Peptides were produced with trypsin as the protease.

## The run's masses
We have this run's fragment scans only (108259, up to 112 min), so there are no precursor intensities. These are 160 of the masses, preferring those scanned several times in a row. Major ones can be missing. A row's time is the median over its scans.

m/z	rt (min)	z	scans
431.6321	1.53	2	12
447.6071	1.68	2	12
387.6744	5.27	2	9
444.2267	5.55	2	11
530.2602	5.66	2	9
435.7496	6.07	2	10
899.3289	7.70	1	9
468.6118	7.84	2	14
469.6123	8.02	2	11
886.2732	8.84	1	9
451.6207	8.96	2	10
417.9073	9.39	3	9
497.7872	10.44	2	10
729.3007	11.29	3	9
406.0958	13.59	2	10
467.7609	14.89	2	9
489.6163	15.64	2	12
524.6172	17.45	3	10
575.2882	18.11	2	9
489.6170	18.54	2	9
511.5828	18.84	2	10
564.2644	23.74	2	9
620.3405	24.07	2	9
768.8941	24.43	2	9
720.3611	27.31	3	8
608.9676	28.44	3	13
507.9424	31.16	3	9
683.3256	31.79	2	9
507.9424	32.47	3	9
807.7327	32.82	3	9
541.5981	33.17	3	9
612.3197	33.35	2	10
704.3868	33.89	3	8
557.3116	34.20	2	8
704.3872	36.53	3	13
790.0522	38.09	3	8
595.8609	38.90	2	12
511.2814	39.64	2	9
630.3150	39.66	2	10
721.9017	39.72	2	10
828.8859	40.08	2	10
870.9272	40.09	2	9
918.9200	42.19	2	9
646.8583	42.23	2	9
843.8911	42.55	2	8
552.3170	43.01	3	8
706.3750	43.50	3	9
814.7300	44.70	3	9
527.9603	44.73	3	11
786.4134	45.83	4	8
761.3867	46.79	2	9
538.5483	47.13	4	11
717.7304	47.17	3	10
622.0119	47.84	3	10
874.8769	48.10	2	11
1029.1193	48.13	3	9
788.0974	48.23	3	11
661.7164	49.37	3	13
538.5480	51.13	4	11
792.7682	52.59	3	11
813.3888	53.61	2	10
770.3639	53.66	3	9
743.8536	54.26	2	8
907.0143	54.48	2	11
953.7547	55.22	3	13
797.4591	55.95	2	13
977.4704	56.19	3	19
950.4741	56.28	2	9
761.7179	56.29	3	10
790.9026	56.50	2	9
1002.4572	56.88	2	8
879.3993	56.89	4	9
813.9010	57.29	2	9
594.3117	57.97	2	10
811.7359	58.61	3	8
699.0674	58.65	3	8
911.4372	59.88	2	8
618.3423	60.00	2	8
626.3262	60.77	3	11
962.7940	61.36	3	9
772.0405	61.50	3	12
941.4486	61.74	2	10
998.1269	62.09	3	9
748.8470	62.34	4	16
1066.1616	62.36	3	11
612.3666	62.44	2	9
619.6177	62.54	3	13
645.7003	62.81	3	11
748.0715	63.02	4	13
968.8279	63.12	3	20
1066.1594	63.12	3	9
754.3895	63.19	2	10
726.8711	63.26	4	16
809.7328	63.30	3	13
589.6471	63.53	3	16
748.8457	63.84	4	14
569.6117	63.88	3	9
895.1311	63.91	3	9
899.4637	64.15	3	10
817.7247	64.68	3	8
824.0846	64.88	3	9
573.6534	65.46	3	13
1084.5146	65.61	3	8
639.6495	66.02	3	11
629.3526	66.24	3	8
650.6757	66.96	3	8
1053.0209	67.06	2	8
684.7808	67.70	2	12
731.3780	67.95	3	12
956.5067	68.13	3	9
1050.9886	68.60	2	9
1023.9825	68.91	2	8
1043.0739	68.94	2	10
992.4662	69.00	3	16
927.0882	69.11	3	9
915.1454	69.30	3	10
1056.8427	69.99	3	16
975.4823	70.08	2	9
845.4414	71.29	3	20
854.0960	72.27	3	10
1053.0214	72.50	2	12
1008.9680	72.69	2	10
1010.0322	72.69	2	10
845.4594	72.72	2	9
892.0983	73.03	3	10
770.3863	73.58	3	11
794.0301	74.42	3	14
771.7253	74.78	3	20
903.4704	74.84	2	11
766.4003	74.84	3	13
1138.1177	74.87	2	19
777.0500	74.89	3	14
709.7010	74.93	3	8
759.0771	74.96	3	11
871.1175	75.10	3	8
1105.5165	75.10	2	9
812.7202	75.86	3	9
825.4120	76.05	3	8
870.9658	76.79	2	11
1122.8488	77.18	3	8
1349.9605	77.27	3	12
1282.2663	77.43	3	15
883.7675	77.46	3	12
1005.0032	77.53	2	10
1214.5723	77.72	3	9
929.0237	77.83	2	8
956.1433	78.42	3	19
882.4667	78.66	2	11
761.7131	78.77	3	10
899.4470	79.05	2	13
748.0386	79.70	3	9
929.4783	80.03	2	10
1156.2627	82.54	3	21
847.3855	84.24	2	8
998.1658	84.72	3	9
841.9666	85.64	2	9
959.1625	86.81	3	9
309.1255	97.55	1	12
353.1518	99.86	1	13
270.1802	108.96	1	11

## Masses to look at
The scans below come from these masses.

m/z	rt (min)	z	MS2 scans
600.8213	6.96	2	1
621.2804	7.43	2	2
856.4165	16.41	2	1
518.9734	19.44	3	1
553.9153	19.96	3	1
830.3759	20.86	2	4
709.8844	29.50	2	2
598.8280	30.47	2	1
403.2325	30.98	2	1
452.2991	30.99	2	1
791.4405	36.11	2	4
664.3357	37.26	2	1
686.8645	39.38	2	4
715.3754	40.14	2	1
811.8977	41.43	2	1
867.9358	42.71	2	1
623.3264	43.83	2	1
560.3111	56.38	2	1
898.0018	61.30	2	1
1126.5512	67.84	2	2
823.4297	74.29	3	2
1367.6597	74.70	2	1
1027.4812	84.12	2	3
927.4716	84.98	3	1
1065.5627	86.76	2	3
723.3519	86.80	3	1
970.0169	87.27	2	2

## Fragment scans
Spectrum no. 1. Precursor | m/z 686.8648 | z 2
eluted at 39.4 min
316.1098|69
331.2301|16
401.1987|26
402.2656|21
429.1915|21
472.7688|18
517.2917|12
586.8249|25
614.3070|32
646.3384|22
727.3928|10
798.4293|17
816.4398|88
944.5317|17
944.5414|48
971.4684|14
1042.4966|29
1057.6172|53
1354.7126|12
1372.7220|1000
Sequences that fit: {"AEDIKGIEDALAK": 0.99}
Annotation: 316.1098 b3, 331.2301 y3, 401.1987 a4, 402.2656 y4, 429.1915 b4, 472.7688 y9^2+, 517.2917 y5, 586.8249 y11^2+, 614.3070 b6, 646.3384 y6, 727.3928 b7, 798.4293 y8-H2O, 816.4398 y8, 944.5414 y9, 971.4684 b9, 1042.4966 b10, 1057.6172 y10, 1372.7220 precursor

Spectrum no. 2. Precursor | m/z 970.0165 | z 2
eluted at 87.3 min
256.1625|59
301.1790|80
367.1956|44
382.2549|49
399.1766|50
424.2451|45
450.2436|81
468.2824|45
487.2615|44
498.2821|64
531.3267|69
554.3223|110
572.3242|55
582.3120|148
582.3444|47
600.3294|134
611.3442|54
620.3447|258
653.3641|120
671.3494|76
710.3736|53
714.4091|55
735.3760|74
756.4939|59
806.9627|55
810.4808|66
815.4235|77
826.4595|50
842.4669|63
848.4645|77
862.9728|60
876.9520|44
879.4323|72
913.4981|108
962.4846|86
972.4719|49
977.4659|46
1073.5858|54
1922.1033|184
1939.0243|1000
Sequences that fit: {"ASGIGTIAGSYILDGIFQR": 0.90}
Annotation: 450.2436 y3, 600.3294 b7, 620.3447 y5, 653.3641 b8-H2O, 710.3736 b9-H2O, 735.3760 y6, 815.4235 b10, 848.4645 y7, 1939.0243 precursor

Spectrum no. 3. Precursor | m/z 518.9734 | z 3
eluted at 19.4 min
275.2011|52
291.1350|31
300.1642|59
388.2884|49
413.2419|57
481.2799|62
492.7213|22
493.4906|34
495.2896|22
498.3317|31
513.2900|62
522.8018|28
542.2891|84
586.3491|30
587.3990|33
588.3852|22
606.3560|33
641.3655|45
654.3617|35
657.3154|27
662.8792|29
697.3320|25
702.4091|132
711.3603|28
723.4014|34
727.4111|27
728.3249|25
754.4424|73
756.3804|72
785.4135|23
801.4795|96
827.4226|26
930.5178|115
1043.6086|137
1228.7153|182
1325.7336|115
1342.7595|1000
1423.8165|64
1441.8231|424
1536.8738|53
Sequences that fit: {"LVNGKIEVDAQLKK": 0.99}
Annotation: 275.2011 y2, 300.1642 int. NGK, 388.2884 y3, 481.2799 y13^3+, 495.2896 b5-NH3, 586.3491 y10^2+, 606.3560 y11-NH3^2+, 662.8792 y12-H2O^2+, 702.4091 y6, 754.4424 b7, 801.4795 y7, 930.5178 y8, 1043.6086 y9, 1228.7153 y11, 1325.7336 y12-NH3, 1342.7595 y12, 1423.8165 y13-H2O, 1441.8231 y13

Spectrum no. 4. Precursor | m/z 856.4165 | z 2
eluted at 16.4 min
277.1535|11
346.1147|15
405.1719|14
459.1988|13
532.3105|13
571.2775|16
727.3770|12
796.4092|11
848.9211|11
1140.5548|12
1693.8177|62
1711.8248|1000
Sequences that fit: {"EESIISQETYKQEK": 0.90}
Annotation: 532.3105 y4, 727.3770 y12^2+, 796.4092 y6, 1140.5548 y9

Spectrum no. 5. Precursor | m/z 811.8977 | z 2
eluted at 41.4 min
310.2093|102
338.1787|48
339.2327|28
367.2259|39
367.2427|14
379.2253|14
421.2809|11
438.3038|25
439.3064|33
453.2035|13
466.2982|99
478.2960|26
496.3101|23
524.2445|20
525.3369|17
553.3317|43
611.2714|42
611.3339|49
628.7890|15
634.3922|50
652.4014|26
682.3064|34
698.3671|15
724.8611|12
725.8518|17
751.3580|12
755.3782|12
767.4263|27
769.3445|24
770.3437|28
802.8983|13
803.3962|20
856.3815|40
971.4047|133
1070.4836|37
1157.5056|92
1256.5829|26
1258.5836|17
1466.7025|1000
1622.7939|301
Sequences that fit: {"GVPIVSVDSSASADYR": 0.99}
Annotation: 310.2093 int. VPI, 338.1787 y2, 438.3038 a5, 453.2035 y3, 466.2982 b5, 496.3101 int. PIVSV, 524.2445 y4, 525.3369 a6, 553.3317 b6, 611.2714 y5, 611.3339 int. PIVSVD, 628.7890 y12^2+, 634.3922 b7-H2O, 652.4014 b7, 682.3064 y6, 724.8611 y14-H2O^2+, 767.4263 b8, 769.3445 y7, 802.8983 precursor-H2O^2+, 803.3962 precursor-NH3^2+, 856.3815 y8, 971.4047 y9, 1070.4836 y10, 1157.5056 y11, 1256.5829 y12, 1466.7025 y14, 1622.7939 precursor

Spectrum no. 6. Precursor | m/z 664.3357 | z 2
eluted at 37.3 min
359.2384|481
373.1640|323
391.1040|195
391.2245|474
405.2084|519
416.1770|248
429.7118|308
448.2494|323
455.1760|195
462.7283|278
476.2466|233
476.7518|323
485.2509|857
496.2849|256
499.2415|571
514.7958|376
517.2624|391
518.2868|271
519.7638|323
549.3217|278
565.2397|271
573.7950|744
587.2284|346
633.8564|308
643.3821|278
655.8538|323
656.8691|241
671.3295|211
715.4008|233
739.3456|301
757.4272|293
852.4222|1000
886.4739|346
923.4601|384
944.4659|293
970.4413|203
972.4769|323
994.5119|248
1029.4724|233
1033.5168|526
Sequences that fit: {"AVYAALPTAYC[Carbamidomethyl]K": 0.80}
Annotation: 405.2084 b4, 448.2494 a5, 476.2466 b5, 739.3456 y6, 852.4222 y7, 923.4601 y8, 994.5119 y9

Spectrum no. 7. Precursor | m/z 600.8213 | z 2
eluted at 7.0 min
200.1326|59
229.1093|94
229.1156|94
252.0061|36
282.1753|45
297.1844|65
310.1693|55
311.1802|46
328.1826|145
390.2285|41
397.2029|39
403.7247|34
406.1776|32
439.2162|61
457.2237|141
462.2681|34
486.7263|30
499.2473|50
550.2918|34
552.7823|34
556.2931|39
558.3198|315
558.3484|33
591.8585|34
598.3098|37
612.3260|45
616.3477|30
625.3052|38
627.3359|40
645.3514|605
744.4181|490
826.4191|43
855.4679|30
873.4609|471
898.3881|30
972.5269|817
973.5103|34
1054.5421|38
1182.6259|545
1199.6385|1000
Sequences that fit: {"EVVEVSPAKDK": 0.99}
Annotation: 229.1156 b2, 310.1693 b3-H2O, 328.1826 b3, 390.2285 y3, 439.2162 b4-H2O, 457.2237 b4, 556.2931 b5, 558.3198 y5, 627.3359 y6-H2O, 645.3514 y6, 744.4181 y7, 873.4609 y8, 972.5269 y9, 1054.5421 b10

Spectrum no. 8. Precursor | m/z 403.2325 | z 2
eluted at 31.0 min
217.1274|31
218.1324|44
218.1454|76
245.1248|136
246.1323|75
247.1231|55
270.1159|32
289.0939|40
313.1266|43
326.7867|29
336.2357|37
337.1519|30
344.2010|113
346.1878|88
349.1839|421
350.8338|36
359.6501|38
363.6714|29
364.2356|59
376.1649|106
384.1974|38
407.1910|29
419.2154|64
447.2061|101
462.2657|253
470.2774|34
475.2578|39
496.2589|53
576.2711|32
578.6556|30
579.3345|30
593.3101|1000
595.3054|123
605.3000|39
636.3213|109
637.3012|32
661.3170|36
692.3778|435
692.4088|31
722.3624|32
Sequences that fit: {"LVMLMAK": 0.90}
Annotation: 218.1454 y2, 344.2010 b3, 349.1839 y3, 447.2061 int. MLMA, 462.2657 y4, 593.3101 y5, 692.3778 y6

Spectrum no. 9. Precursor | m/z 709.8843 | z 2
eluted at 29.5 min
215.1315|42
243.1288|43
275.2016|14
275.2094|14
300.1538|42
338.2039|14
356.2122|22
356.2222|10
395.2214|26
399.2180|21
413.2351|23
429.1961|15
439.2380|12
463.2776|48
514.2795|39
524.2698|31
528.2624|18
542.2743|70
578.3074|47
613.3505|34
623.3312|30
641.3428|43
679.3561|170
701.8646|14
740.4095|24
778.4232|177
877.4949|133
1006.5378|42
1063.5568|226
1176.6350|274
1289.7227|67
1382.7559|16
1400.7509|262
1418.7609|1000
Sequences that fit: {"ELLGEVVTDSTKK": 0.99}
Annotation: 243.1288 b2, 275.2094 y2, 300.1538 int. LGE, 338.2039 b3-H2O, 356.2222 b3, 395.2214 b4-H2O, 399.2180 int. LGEV, 413.2351 b4, 463.2776 y4, 514.2795 a5, 524.2698 b5-H2O, 542.2743 b5, 578.3074 y5, 613.3505 a6, 623.3312 b6-H2O, 641.3428 b6, 679.3561 y6, 740.4095 b7, 778.4232 y7, 877.4949 y8, 1006.5378 y9, 1063.5568 y10, 1176.6350 y11, 1289.7227 y12, 1418.7609 precursor

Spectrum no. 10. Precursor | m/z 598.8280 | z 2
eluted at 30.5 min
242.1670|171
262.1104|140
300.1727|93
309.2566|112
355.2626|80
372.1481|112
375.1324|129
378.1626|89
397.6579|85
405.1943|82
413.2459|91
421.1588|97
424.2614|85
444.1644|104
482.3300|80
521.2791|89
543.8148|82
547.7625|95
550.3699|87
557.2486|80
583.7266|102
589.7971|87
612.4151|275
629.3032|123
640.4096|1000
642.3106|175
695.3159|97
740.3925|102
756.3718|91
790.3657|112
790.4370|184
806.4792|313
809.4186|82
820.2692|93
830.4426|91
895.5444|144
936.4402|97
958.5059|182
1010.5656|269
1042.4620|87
Sequences that fit: {"RVIISAPSADAP": 0.50}
Annotation: 557.2486 y6, 612.4151 a6, 640.4096 b6, 806.4792 b8-H2O, 895.5444 b9, 1010.5656 b10

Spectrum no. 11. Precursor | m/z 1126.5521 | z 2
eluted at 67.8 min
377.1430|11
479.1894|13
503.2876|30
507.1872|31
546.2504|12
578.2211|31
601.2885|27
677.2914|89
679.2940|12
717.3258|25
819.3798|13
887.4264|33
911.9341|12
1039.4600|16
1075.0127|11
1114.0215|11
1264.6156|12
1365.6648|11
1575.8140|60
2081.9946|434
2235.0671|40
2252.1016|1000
Sequences that fit: {"AVPYDMPITGYNNDVVNTLR": 0.90}
Annotation: 503.2876 y4, 507.1872 int. PYDM, 546.2504 b5, 677.2914 b6, 717.3258 int. PYDMPI, 887.4264 b8, 1264.6156 y11, 1365.6648 y12, 1575.8140 y14, 2081.9946 y18

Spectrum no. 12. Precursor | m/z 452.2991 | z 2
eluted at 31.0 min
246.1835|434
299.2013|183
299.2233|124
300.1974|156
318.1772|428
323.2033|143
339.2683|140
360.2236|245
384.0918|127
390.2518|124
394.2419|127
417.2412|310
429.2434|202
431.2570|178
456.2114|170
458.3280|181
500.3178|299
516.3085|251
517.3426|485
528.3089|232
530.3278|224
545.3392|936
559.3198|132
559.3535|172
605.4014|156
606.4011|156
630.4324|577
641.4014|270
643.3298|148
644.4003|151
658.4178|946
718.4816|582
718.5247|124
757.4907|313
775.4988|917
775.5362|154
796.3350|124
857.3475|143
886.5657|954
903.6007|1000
Sequences that fit: {"KGLFVLVK": 0.75, "KGIFVLVK": 0.25}
Mass alone cannot separate the I and L versions.
Annotation (top candidate): 246.1835 y2, 299.2013 b3, 318.1772 int. GLF, 360.2236 int. LFV, 429.2434 b4-NH3, 458.3280 y4, 517.3426 a5, 528.3089 b5-NH3, 545.3392 b5, 605.4014 y5, 630.4324 a6, 641.4014 b6-NH3, 658.4178 b6, 718.4816 y6, 757.4907 b7, 775.4988 y7, 903.6007 precursor

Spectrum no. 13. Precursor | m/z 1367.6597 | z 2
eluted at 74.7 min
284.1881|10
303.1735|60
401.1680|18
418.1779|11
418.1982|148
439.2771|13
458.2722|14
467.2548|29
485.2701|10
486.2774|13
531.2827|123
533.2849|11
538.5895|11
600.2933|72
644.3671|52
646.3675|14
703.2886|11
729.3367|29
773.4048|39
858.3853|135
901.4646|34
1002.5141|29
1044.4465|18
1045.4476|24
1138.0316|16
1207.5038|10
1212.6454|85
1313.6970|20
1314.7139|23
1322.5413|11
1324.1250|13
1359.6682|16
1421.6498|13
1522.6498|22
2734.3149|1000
Sequences that fit: {"AVNSLDEEGEYDVTPITQEIIDGRA": 0.99}
Annotation: 303.1735 y3, 401.1680 y4-NH3, 418.1982 y4, 467.2548 b5-H2O, 485.2701 b5, 531.2827 y5, 600.2933 b6, 644.3671 y6, 729.3367 b7, 773.4048 y7, 858.3853 b8, 901.4646 y8, 1002.5141 y9, 1044.4465 b10, 1207.5038 b11, 1212.6454 y11, 1313.6970 y12, 1322.5413 b12, 1522.6498 b14

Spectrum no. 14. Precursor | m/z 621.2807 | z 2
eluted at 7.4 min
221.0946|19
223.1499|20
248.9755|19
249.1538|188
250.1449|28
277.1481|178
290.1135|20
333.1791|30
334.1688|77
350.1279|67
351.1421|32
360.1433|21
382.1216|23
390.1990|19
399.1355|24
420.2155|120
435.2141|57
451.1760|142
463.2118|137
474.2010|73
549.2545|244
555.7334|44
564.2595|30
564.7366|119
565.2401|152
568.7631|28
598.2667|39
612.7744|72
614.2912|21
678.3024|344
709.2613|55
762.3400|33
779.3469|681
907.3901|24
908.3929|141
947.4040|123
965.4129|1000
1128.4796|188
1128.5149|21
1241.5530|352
Sequences that fit: {"IYGETEESSAR": 0.99}
Annotation: 249.1538 a2, 277.1481 b2, 333.1791 y3, 334.1688 b3, 420.2155 y4, 451.1760 int. YGET, 463.2118 b4, 474.2010 y9-H2O^2+, 549.2545 y5, 555.7334 y10-H2O^2+, 564.2595 b5, 564.7366 y10^2+, 565.2401 y10^2+ isotope, 612.7744 precursor-NH3^2+, 678.3024 y6, 762.3400 y7-NH3, 779.3469 y7, 908.3929 y8, 947.4040 y9-H2O, 965.4129 y9, 1128.4796 y10, 1241.5530 precursor

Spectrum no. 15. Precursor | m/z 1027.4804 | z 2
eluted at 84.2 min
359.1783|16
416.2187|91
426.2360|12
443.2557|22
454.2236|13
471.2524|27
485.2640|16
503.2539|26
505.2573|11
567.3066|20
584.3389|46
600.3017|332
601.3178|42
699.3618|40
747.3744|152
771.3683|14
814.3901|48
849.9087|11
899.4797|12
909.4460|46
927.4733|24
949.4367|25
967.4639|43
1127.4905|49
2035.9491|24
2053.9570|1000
Sequences that fit: {"GVSNLLDDIC[Carbamidomethyl]GYFPSPSGR": 0.99}
Annotation: 416.2187 y4, 443.2557 a5, 454.2236 b5-NH3, 471.2524 b5, 503.2539 y5, 567.3066 b6-NH3, 584.3389 b6, 600.3017 y6, 699.3618 b7, 747.3744 y7, 814.3901 b8, 899.4797 a9, 927.4733 b9, 949.4367 y17^2+, 967.4639 y9, 1127.4905 y10, 2053.9570 precursor

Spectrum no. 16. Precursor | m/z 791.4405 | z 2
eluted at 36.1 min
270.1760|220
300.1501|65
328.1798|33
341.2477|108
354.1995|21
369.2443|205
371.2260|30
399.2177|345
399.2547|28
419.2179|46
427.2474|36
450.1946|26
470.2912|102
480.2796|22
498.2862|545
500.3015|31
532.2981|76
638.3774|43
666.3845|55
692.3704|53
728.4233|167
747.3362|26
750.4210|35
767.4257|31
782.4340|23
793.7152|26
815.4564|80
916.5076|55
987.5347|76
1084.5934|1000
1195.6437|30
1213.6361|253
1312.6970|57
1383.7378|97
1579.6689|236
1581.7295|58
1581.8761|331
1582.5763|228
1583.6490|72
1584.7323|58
Sequences that fit: {"VVAVEPATSPVLSQGK": 0.99}
Annotation: 270.1760 b3, 300.1501 int. AVE, 369.2443 b4, 399.2177 int. VAVE, 419.2179 y4, 470.2912 a5, 480.2796 b5-H2O, 498.2862 b5, 532.2981 y5, 638.3774 a7, 666.3845 b7, 692.3704 y14^2+, 728.4233 y7, 767.4257 b8, 782.4340 precursor-H2O^2+, 815.4564 y8, 916.5076 y9, 987.5347 y10, 1084.5934 y11, 1195.6437 y12-H2O, 1213.6361 y12, 1312.6970 y13, 1383.7378 y14, 1581.8761 precursor

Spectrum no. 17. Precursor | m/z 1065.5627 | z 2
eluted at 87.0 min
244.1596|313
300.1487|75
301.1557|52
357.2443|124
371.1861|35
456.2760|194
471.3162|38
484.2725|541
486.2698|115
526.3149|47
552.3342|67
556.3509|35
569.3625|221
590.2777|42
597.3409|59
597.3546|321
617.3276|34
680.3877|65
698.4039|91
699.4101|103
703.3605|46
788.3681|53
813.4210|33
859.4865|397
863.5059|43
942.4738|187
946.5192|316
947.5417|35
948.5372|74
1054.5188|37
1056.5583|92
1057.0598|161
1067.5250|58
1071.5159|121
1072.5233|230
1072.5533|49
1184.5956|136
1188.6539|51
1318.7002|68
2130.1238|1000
Sequences that fit: {"ALADLITDEELSPEYIIPK": 0.99}
Annotation: 244.1596 y2, 357.2443 y3, 371.1861 b4, 456.2760 a5, 484.2725 b5, 569.3625 a6, 597.3546 b6, 680.3877 b7-H2O, 698.4039 b7, 813.4210 b8, 859.4865 y7, 942.4738 b9, 946.5192 y8, 1056.5583 precursor-H2O^2+, 1057.0598 precursor-NH3^2+, 1071.5159 b10, 1184.5956 b11, 1188.6539 y10

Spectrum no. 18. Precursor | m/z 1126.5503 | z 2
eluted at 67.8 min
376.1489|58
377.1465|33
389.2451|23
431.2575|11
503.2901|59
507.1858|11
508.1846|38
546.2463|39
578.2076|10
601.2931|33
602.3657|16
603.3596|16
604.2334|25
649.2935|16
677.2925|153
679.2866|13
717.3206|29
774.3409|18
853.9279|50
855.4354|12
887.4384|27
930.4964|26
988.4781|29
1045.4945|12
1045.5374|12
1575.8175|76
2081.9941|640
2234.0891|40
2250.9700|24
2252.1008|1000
Same precursor as scan 11 and at about the same time. Shared peaks include that scan's b5, b6, b8, y4, y14 and y18.
Sequences that fit: {"AVPYDMPITGYNNDVVNTLR": 0.99}
Annotation: 376.1489 int. PYD, 389.2451 y3, 503.2901 y4, 507.1858 int. PYDM, 546.2463 b5, 602.3657 y5, 677.2925 b6, 717.3206 int. PYDMPI, 774.3409 b7, 853.9279 y15^2+, 887.4384 b8, 930.4964 y8, 988.4781 b9, 1045.4945 b10, 1575.8175 y14, 2081.9941 y18, 2252.1008 precursor

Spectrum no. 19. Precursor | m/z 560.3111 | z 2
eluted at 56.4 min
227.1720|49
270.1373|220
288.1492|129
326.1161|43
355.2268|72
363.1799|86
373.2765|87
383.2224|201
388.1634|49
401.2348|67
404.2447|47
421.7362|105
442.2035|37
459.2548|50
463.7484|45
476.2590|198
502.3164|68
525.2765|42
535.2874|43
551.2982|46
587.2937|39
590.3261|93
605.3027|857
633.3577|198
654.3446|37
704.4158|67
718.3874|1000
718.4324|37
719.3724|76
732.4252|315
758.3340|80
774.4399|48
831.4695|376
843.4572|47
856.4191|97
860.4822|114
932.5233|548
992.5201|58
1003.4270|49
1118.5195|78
Sequences that fit: {"SVTIIEIMGR selected as M+1": 0.95}
Annotation: 227.1720 int. II, 288.1492 b3, 363.1799 y3, 383.2224 b4-H2O, 401.2348 b4, 476.2590 y4, 551.2982 precursor-NH3^2+, 587.2937 y5-H2O, 605.3027 y5, 718.3874 y6, 831.4695 y7, 932.5233 y8

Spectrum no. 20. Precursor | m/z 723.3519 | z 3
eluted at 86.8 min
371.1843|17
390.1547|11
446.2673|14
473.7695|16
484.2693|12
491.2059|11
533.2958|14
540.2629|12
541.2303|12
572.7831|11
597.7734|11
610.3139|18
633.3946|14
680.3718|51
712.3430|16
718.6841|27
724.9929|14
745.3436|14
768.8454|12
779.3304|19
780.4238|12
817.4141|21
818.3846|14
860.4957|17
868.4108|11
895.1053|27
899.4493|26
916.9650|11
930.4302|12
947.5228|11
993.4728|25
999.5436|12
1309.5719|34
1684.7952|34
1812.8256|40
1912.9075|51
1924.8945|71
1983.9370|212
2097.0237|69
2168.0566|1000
Sequences that fit: {"ALADLITDEELSPEYIIPK with a calcium ion in place of two protons (+37.947 Da) (unlocalised)": 0.90}
Annotation: 473.7695 y8^2+, 484.2693 b5, 633.3946 y5, 899.4493 y15^2+, 1309.5719 b12, 1684.7952 y14, 1912.9075 y16, 1924.8945 b17, 1983.9370 y17, 2097.0237 y18, 2168.0566 precursor

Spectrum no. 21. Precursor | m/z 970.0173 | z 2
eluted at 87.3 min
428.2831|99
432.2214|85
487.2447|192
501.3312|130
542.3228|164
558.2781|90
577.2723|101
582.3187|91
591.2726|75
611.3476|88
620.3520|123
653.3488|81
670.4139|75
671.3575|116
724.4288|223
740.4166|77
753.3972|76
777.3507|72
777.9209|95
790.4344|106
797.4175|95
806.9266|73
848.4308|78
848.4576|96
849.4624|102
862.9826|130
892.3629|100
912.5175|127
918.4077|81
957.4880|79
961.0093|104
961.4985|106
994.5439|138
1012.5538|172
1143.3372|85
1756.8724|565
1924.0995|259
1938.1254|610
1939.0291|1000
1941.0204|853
Sequences that fit: {"ASGIGTIAGSYILDGIFQR": 0.60}
Annotation: 487.2447 b6, 582.3187 b7-H2O, 620.3520 y5, 653.3488 b8-H2O, 797.4175 b10-H2O, 848.4576 y7, 849.4624 y7 isotope, 961.0093 precursor-H2O^2+, 961.4985 precursor-NH3^2+, 1939.0291 precursor

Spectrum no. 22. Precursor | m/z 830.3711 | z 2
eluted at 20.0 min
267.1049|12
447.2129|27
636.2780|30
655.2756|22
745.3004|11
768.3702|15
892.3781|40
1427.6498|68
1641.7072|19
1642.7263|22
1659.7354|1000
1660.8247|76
Sequences that fit: {"TMGVEHIC[Carbamidomethyl]AVDGNEK": 0.90}
Annotation: 447.2129 y4, 636.2780 y11^2+, 655.2756 b6, 768.3702 b7, 892.3781 y8, 1427.6498 y13, 1659.7354 precursor

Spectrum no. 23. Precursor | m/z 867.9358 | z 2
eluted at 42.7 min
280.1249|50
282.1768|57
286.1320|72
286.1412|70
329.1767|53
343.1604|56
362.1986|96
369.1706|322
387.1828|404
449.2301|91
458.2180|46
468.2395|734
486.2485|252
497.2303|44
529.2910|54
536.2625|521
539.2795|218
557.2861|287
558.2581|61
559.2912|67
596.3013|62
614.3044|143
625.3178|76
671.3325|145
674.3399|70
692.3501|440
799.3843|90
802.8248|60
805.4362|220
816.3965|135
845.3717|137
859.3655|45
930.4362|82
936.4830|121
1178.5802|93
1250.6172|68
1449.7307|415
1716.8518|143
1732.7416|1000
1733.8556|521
Sequences that fit: {"DAVTVAGGQMLGVSSQSK": 0.99}
Annotation: 286.1412 b3, 329.1767 int. TVAG, 362.1986 y3, 369.1706 b4-H2O, 387.1828 b4, 449.2301 y4, 468.2395 b5-H2O, 486.2485 b5, 529.2910 a6, 536.2625 y5, 539.2795 b6-H2O, 557.2861 b6, 596.3013 b7-H2O, 614.3044 b7, 625.3178 y13^2+, 671.3325 b8, 674.3399 y7-H2O, 692.3501 y7, 799.3843 b9, 805.4362 y8, 930.4362 b10, 936.4830 y9, 1178.5802 y12, 1449.7307 y15

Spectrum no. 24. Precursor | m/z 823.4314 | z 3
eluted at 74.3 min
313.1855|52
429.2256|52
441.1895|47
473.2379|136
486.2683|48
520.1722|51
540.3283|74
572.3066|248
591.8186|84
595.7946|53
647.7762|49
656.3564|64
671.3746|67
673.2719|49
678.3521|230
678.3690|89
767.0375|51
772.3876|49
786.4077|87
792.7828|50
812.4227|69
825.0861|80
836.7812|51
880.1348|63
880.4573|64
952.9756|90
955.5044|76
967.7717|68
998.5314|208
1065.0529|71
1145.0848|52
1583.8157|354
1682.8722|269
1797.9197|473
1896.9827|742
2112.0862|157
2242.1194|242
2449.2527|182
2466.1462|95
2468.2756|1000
Sequences that fit: {"LLMDVVDVVEPQGSLKELPC[Carbamidomethyl]AR": 0.90}
Annotation: 473.2379 b4, 572.3066 b5, 671.3746 b6, 678.3521 y12^2+, 786.4077 b7, 998.5314 y18^2+, 1583.8157 y14, 1682.8722 y15, 1797.9197 y16, 1896.9827 y17, 2242.1194 y20, 2468.2756 precursor

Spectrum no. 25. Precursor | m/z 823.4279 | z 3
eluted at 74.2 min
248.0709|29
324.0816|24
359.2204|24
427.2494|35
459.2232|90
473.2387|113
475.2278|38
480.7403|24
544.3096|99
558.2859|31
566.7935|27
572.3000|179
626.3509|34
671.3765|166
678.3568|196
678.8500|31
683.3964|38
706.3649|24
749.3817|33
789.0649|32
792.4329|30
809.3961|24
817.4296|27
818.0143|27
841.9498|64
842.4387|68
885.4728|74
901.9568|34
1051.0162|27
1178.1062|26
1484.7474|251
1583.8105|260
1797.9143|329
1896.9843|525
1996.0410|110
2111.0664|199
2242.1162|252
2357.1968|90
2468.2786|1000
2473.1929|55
Same precursor as scan 24 and at about the same time. The peaks in common include scan 24's b4, b5, b6, y12^2+, y14, y16, y17 and y20.
Sequences that fit: {"LLMDVVDVVEPQGSLKELPC[Carbamidomethyl]AR": 0.90}
Annotation: 459.2232 int. LMDV, 473.2387 b4, 572.3000 b5, 671.3765 b6, 678.3568 y12^2+, 817.4296 precursor-H2O^3+, 841.9498 y15^2+, 885.4728 b8, 1178.1062 y21^2+, 1484.7474 y13, 1583.8105 y14, 1797.9143 y16, 1896.9843 y17, 1996.0410 y18, 2111.0664 y19, 2242.1162 y20, 2468.2786 precursor

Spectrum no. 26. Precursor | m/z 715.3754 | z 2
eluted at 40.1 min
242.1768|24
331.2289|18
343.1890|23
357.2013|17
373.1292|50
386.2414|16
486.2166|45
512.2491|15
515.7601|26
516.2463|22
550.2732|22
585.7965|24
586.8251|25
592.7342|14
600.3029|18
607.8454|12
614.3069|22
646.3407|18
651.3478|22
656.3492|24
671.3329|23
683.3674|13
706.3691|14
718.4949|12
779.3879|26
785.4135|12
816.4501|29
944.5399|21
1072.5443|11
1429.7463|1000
Relative to scan 1, this peptide measures about 57.02 Da heavier. The peaks in common include that scan's y3, y6, y8, y9 and y11^2+. Shifted by that mass: scan 1's b3 to 373.1292, b4 to 486.2166, b6 to 671.3329.
Sequences that fit: {"[Carbamidomethyl]-AEDIKGIEDALAK": 0.85}
Annotation: 331.2289 y3, 373.1292 b3, 486.2166 b4, 550.2732 b10^2+, 586.8251 y11^2+, 614.3069 b5, 646.3407 y6, 651.3478 y12^2+, 671.3329 b6, 706.3691 precursor-H2O^2+, 816.4501 y8, 944.5399 y9, 1429.7463 precursor

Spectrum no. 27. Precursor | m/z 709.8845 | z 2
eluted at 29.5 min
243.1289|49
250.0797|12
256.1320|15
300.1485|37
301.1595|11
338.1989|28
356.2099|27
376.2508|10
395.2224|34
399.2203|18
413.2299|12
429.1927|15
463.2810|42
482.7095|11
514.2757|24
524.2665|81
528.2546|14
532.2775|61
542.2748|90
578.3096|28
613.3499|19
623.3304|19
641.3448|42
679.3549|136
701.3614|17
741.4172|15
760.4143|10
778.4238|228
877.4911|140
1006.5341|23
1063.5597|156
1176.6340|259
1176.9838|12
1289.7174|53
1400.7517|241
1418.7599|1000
Same precursor as scan 9 and at about the same time. Shared peaks include scan 9's y5, y6, y7, y8, y9, y10, y11 and y12.
Sequences that fit: {"ELLGEVVTDSTKK": 0.99}
Annotation: 243.1289 b2, 338.1989 b3-H2O, 356.2099 b3, 376.2508 y3, 395.2224 b4-H2O, 399.2203 int. LGEV, 413.2299 b4, 463.2810 y4, 524.2665 b5-H2O, 532.2775 y10^2+, 542.2748 b5, 578.3096 y5, 613.3499 a6, 623.3304 b6-H2O, 641.3448 b6, 679.3549 y6, 701.3614 precursor-NH3^2+, 760.4143 y7-H2O, 778.4238 y7, 877.4911 y8, 1006.5341 y9, 1063.5597 y10, 1176.6340 y11, 1289.7174 y12, 1418.7599 precursor

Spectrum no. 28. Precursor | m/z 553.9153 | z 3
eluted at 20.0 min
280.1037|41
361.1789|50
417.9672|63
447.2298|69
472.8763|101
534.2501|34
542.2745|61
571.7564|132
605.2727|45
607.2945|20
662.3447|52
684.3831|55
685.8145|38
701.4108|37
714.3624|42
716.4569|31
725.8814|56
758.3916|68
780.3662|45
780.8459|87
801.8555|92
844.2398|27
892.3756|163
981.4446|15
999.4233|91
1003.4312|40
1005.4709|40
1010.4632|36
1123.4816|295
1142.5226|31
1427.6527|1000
Sequences that fit: {"TMGVEHIC[Carbamidomethyl]AVDGNEK": 0.90}
Annotation: 571.7564 y10^2+, 685.8145 y12^2+, 892.3756 y8, 981.4446 b9-H2O, 999.4233 b9, 1005.4709 y9, 1142.5226 y10, 1427.6527 y13

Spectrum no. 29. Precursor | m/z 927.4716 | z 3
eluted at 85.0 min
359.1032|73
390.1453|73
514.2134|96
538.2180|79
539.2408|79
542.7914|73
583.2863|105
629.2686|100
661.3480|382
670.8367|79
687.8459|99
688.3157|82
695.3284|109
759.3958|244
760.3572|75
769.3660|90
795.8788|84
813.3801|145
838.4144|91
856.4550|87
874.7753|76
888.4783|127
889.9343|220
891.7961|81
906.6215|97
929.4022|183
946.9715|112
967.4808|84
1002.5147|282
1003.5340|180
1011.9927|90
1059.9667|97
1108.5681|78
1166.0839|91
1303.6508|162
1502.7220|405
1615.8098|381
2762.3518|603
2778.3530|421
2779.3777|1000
Sequences that fit: {"LADEAELIDKFQELYNGAVINTGEK": 0.90}
Annotation: 583.2863 y11^2+, 629.2686 b6, 661.3480 y6, 759.3958 y14-H2O^2+, 888.4783 y9, 889.9343 b15^2+, 946.9715 b16^2+, 1002.5147 y10, 1108.5681 b20-NH3^2+, 1502.7220 b13, 1615.8098 b14

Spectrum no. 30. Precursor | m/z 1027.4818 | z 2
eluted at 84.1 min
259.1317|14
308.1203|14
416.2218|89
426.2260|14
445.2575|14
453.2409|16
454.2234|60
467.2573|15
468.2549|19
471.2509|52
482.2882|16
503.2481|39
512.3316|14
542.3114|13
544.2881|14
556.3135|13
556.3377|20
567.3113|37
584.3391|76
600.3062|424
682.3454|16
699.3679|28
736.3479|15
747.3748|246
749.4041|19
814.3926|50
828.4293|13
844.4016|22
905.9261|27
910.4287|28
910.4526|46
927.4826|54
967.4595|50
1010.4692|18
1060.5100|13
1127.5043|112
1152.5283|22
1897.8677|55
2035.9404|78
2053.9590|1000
Same precursor as scan 15 and at about the same time. Recurring here: scan 15's b8, b9, y4, y5, y6, y7, y9 and y10.
Sequences that fit: {"GVSNLLDDIC[Carbamidomethyl]GYFPSPSGR": 0.99}
Annotation: 416.2218 y4, 453.2409 b5-H2O, 454.2234 b5-NH3, 471.2509 b5, 503.2481 y5, 567.3113 b6-NH3, 584.3391 b6, 600.3062 y6, 682.3454 b7-NH3, 699.3679 b7, 747.3748 y7, 814.3926 b8, 905.9261 y16^2+, 910.4526 y8, 927.4826 b9, 967.4595 y9, 1127.5043 y10, 1897.8677 y17, 2053.9590 precursor

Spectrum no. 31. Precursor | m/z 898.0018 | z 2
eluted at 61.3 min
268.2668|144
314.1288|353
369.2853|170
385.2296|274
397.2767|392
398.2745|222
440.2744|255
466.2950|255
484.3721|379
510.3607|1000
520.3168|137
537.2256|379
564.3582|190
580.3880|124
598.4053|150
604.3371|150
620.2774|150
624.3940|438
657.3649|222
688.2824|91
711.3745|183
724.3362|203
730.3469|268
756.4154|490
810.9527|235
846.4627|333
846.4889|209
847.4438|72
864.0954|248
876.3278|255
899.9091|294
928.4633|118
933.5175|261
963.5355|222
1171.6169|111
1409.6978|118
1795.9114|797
Sequences that fit: {"AIVIINPNNPTGALYPK": 0.90}
Annotation: 369.2853 a4, 397.2767 b4, 510.3607 b5, 520.3168 y4, 756.4154 y14^2+, 846.4627 y8, 1171.6169 y11

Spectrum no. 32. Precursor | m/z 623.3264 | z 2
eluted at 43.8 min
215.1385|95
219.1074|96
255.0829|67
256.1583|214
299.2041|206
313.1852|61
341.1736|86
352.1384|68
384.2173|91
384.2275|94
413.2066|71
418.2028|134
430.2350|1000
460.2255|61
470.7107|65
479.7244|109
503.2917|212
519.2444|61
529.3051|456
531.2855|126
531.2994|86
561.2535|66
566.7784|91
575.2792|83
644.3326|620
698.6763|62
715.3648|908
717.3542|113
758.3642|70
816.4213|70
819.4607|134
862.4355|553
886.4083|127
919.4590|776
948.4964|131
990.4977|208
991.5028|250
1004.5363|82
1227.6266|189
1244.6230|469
Sequences that fit: {"AALAGFADVPGTR": 0.99}
Annotation: 313.1852 int. ALAG, 384.2275 b5, 413.2066 y4-NH3, 430.2350 y4, 503.2917 a6, 529.3051 y5, 531.2994 b6, 644.3326 y6, 715.3648 y7, 717.3542 b8, 816.4213 b9, 862.4355 y8, 919.4590 y9, 990.4977 y10, 991.5028 y10 isotope

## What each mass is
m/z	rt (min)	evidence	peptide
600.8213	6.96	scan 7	EVVEVSPAKDK
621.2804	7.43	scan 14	IYGETEESSAR
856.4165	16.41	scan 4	EESIISQETYKQEK
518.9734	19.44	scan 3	LVNGKIEVDAQLKK
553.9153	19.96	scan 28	TMGVEHIC[Carbamidomethyl]AVDGNEK
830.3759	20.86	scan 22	TMGVEHIC[Carbamidomethyl]AVDGNEK
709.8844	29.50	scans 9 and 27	ELLGEVVTDSTKK
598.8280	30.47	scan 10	RVIISAPSADAP (uncertain)
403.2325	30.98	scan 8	LVMLMAK
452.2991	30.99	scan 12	KGLFVLVK (I or L uncertain)
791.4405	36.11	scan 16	VVAVEPATSPVLSQGK
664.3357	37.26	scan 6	AVYAALPTAYC[Carbamidomethyl]K (uncertain)
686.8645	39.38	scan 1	AEDIKGIEDALAK
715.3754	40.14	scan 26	[Carbamidomethyl]-AEDIKGIEDALAK
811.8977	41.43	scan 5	GVPIVSVDSSASADYR
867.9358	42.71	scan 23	DAVTVAGGQMLGVSSQSK
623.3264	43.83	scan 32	AALAGFADVPGTR
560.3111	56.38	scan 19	SVTIIEIMGR selected as M+1
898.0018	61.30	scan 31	AIVIINPNNPTGALYPK
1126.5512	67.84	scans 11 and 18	AVPYDMPITGYNNDVVNTLR
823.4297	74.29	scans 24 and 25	LLMDVVDVVEPQGSLKELPC[Carbamidomethyl]AR
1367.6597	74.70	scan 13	AVNSLDEEGEYDVTPITQEIIDGRA
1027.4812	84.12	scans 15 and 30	GVSNLLDDIC[Carbamidomethyl]GYFPSPSGR
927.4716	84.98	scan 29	LADEAELIDKFQELYNGAVINTGEK
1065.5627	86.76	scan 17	ALADLITDEELSPEYIIPK
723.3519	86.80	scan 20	ALADLITDEELSPEYIIPK + a calcium ion in place of two protons (+37.947 Da) (site open)
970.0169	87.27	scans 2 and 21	ASGIGTIAGSYILDGIFQR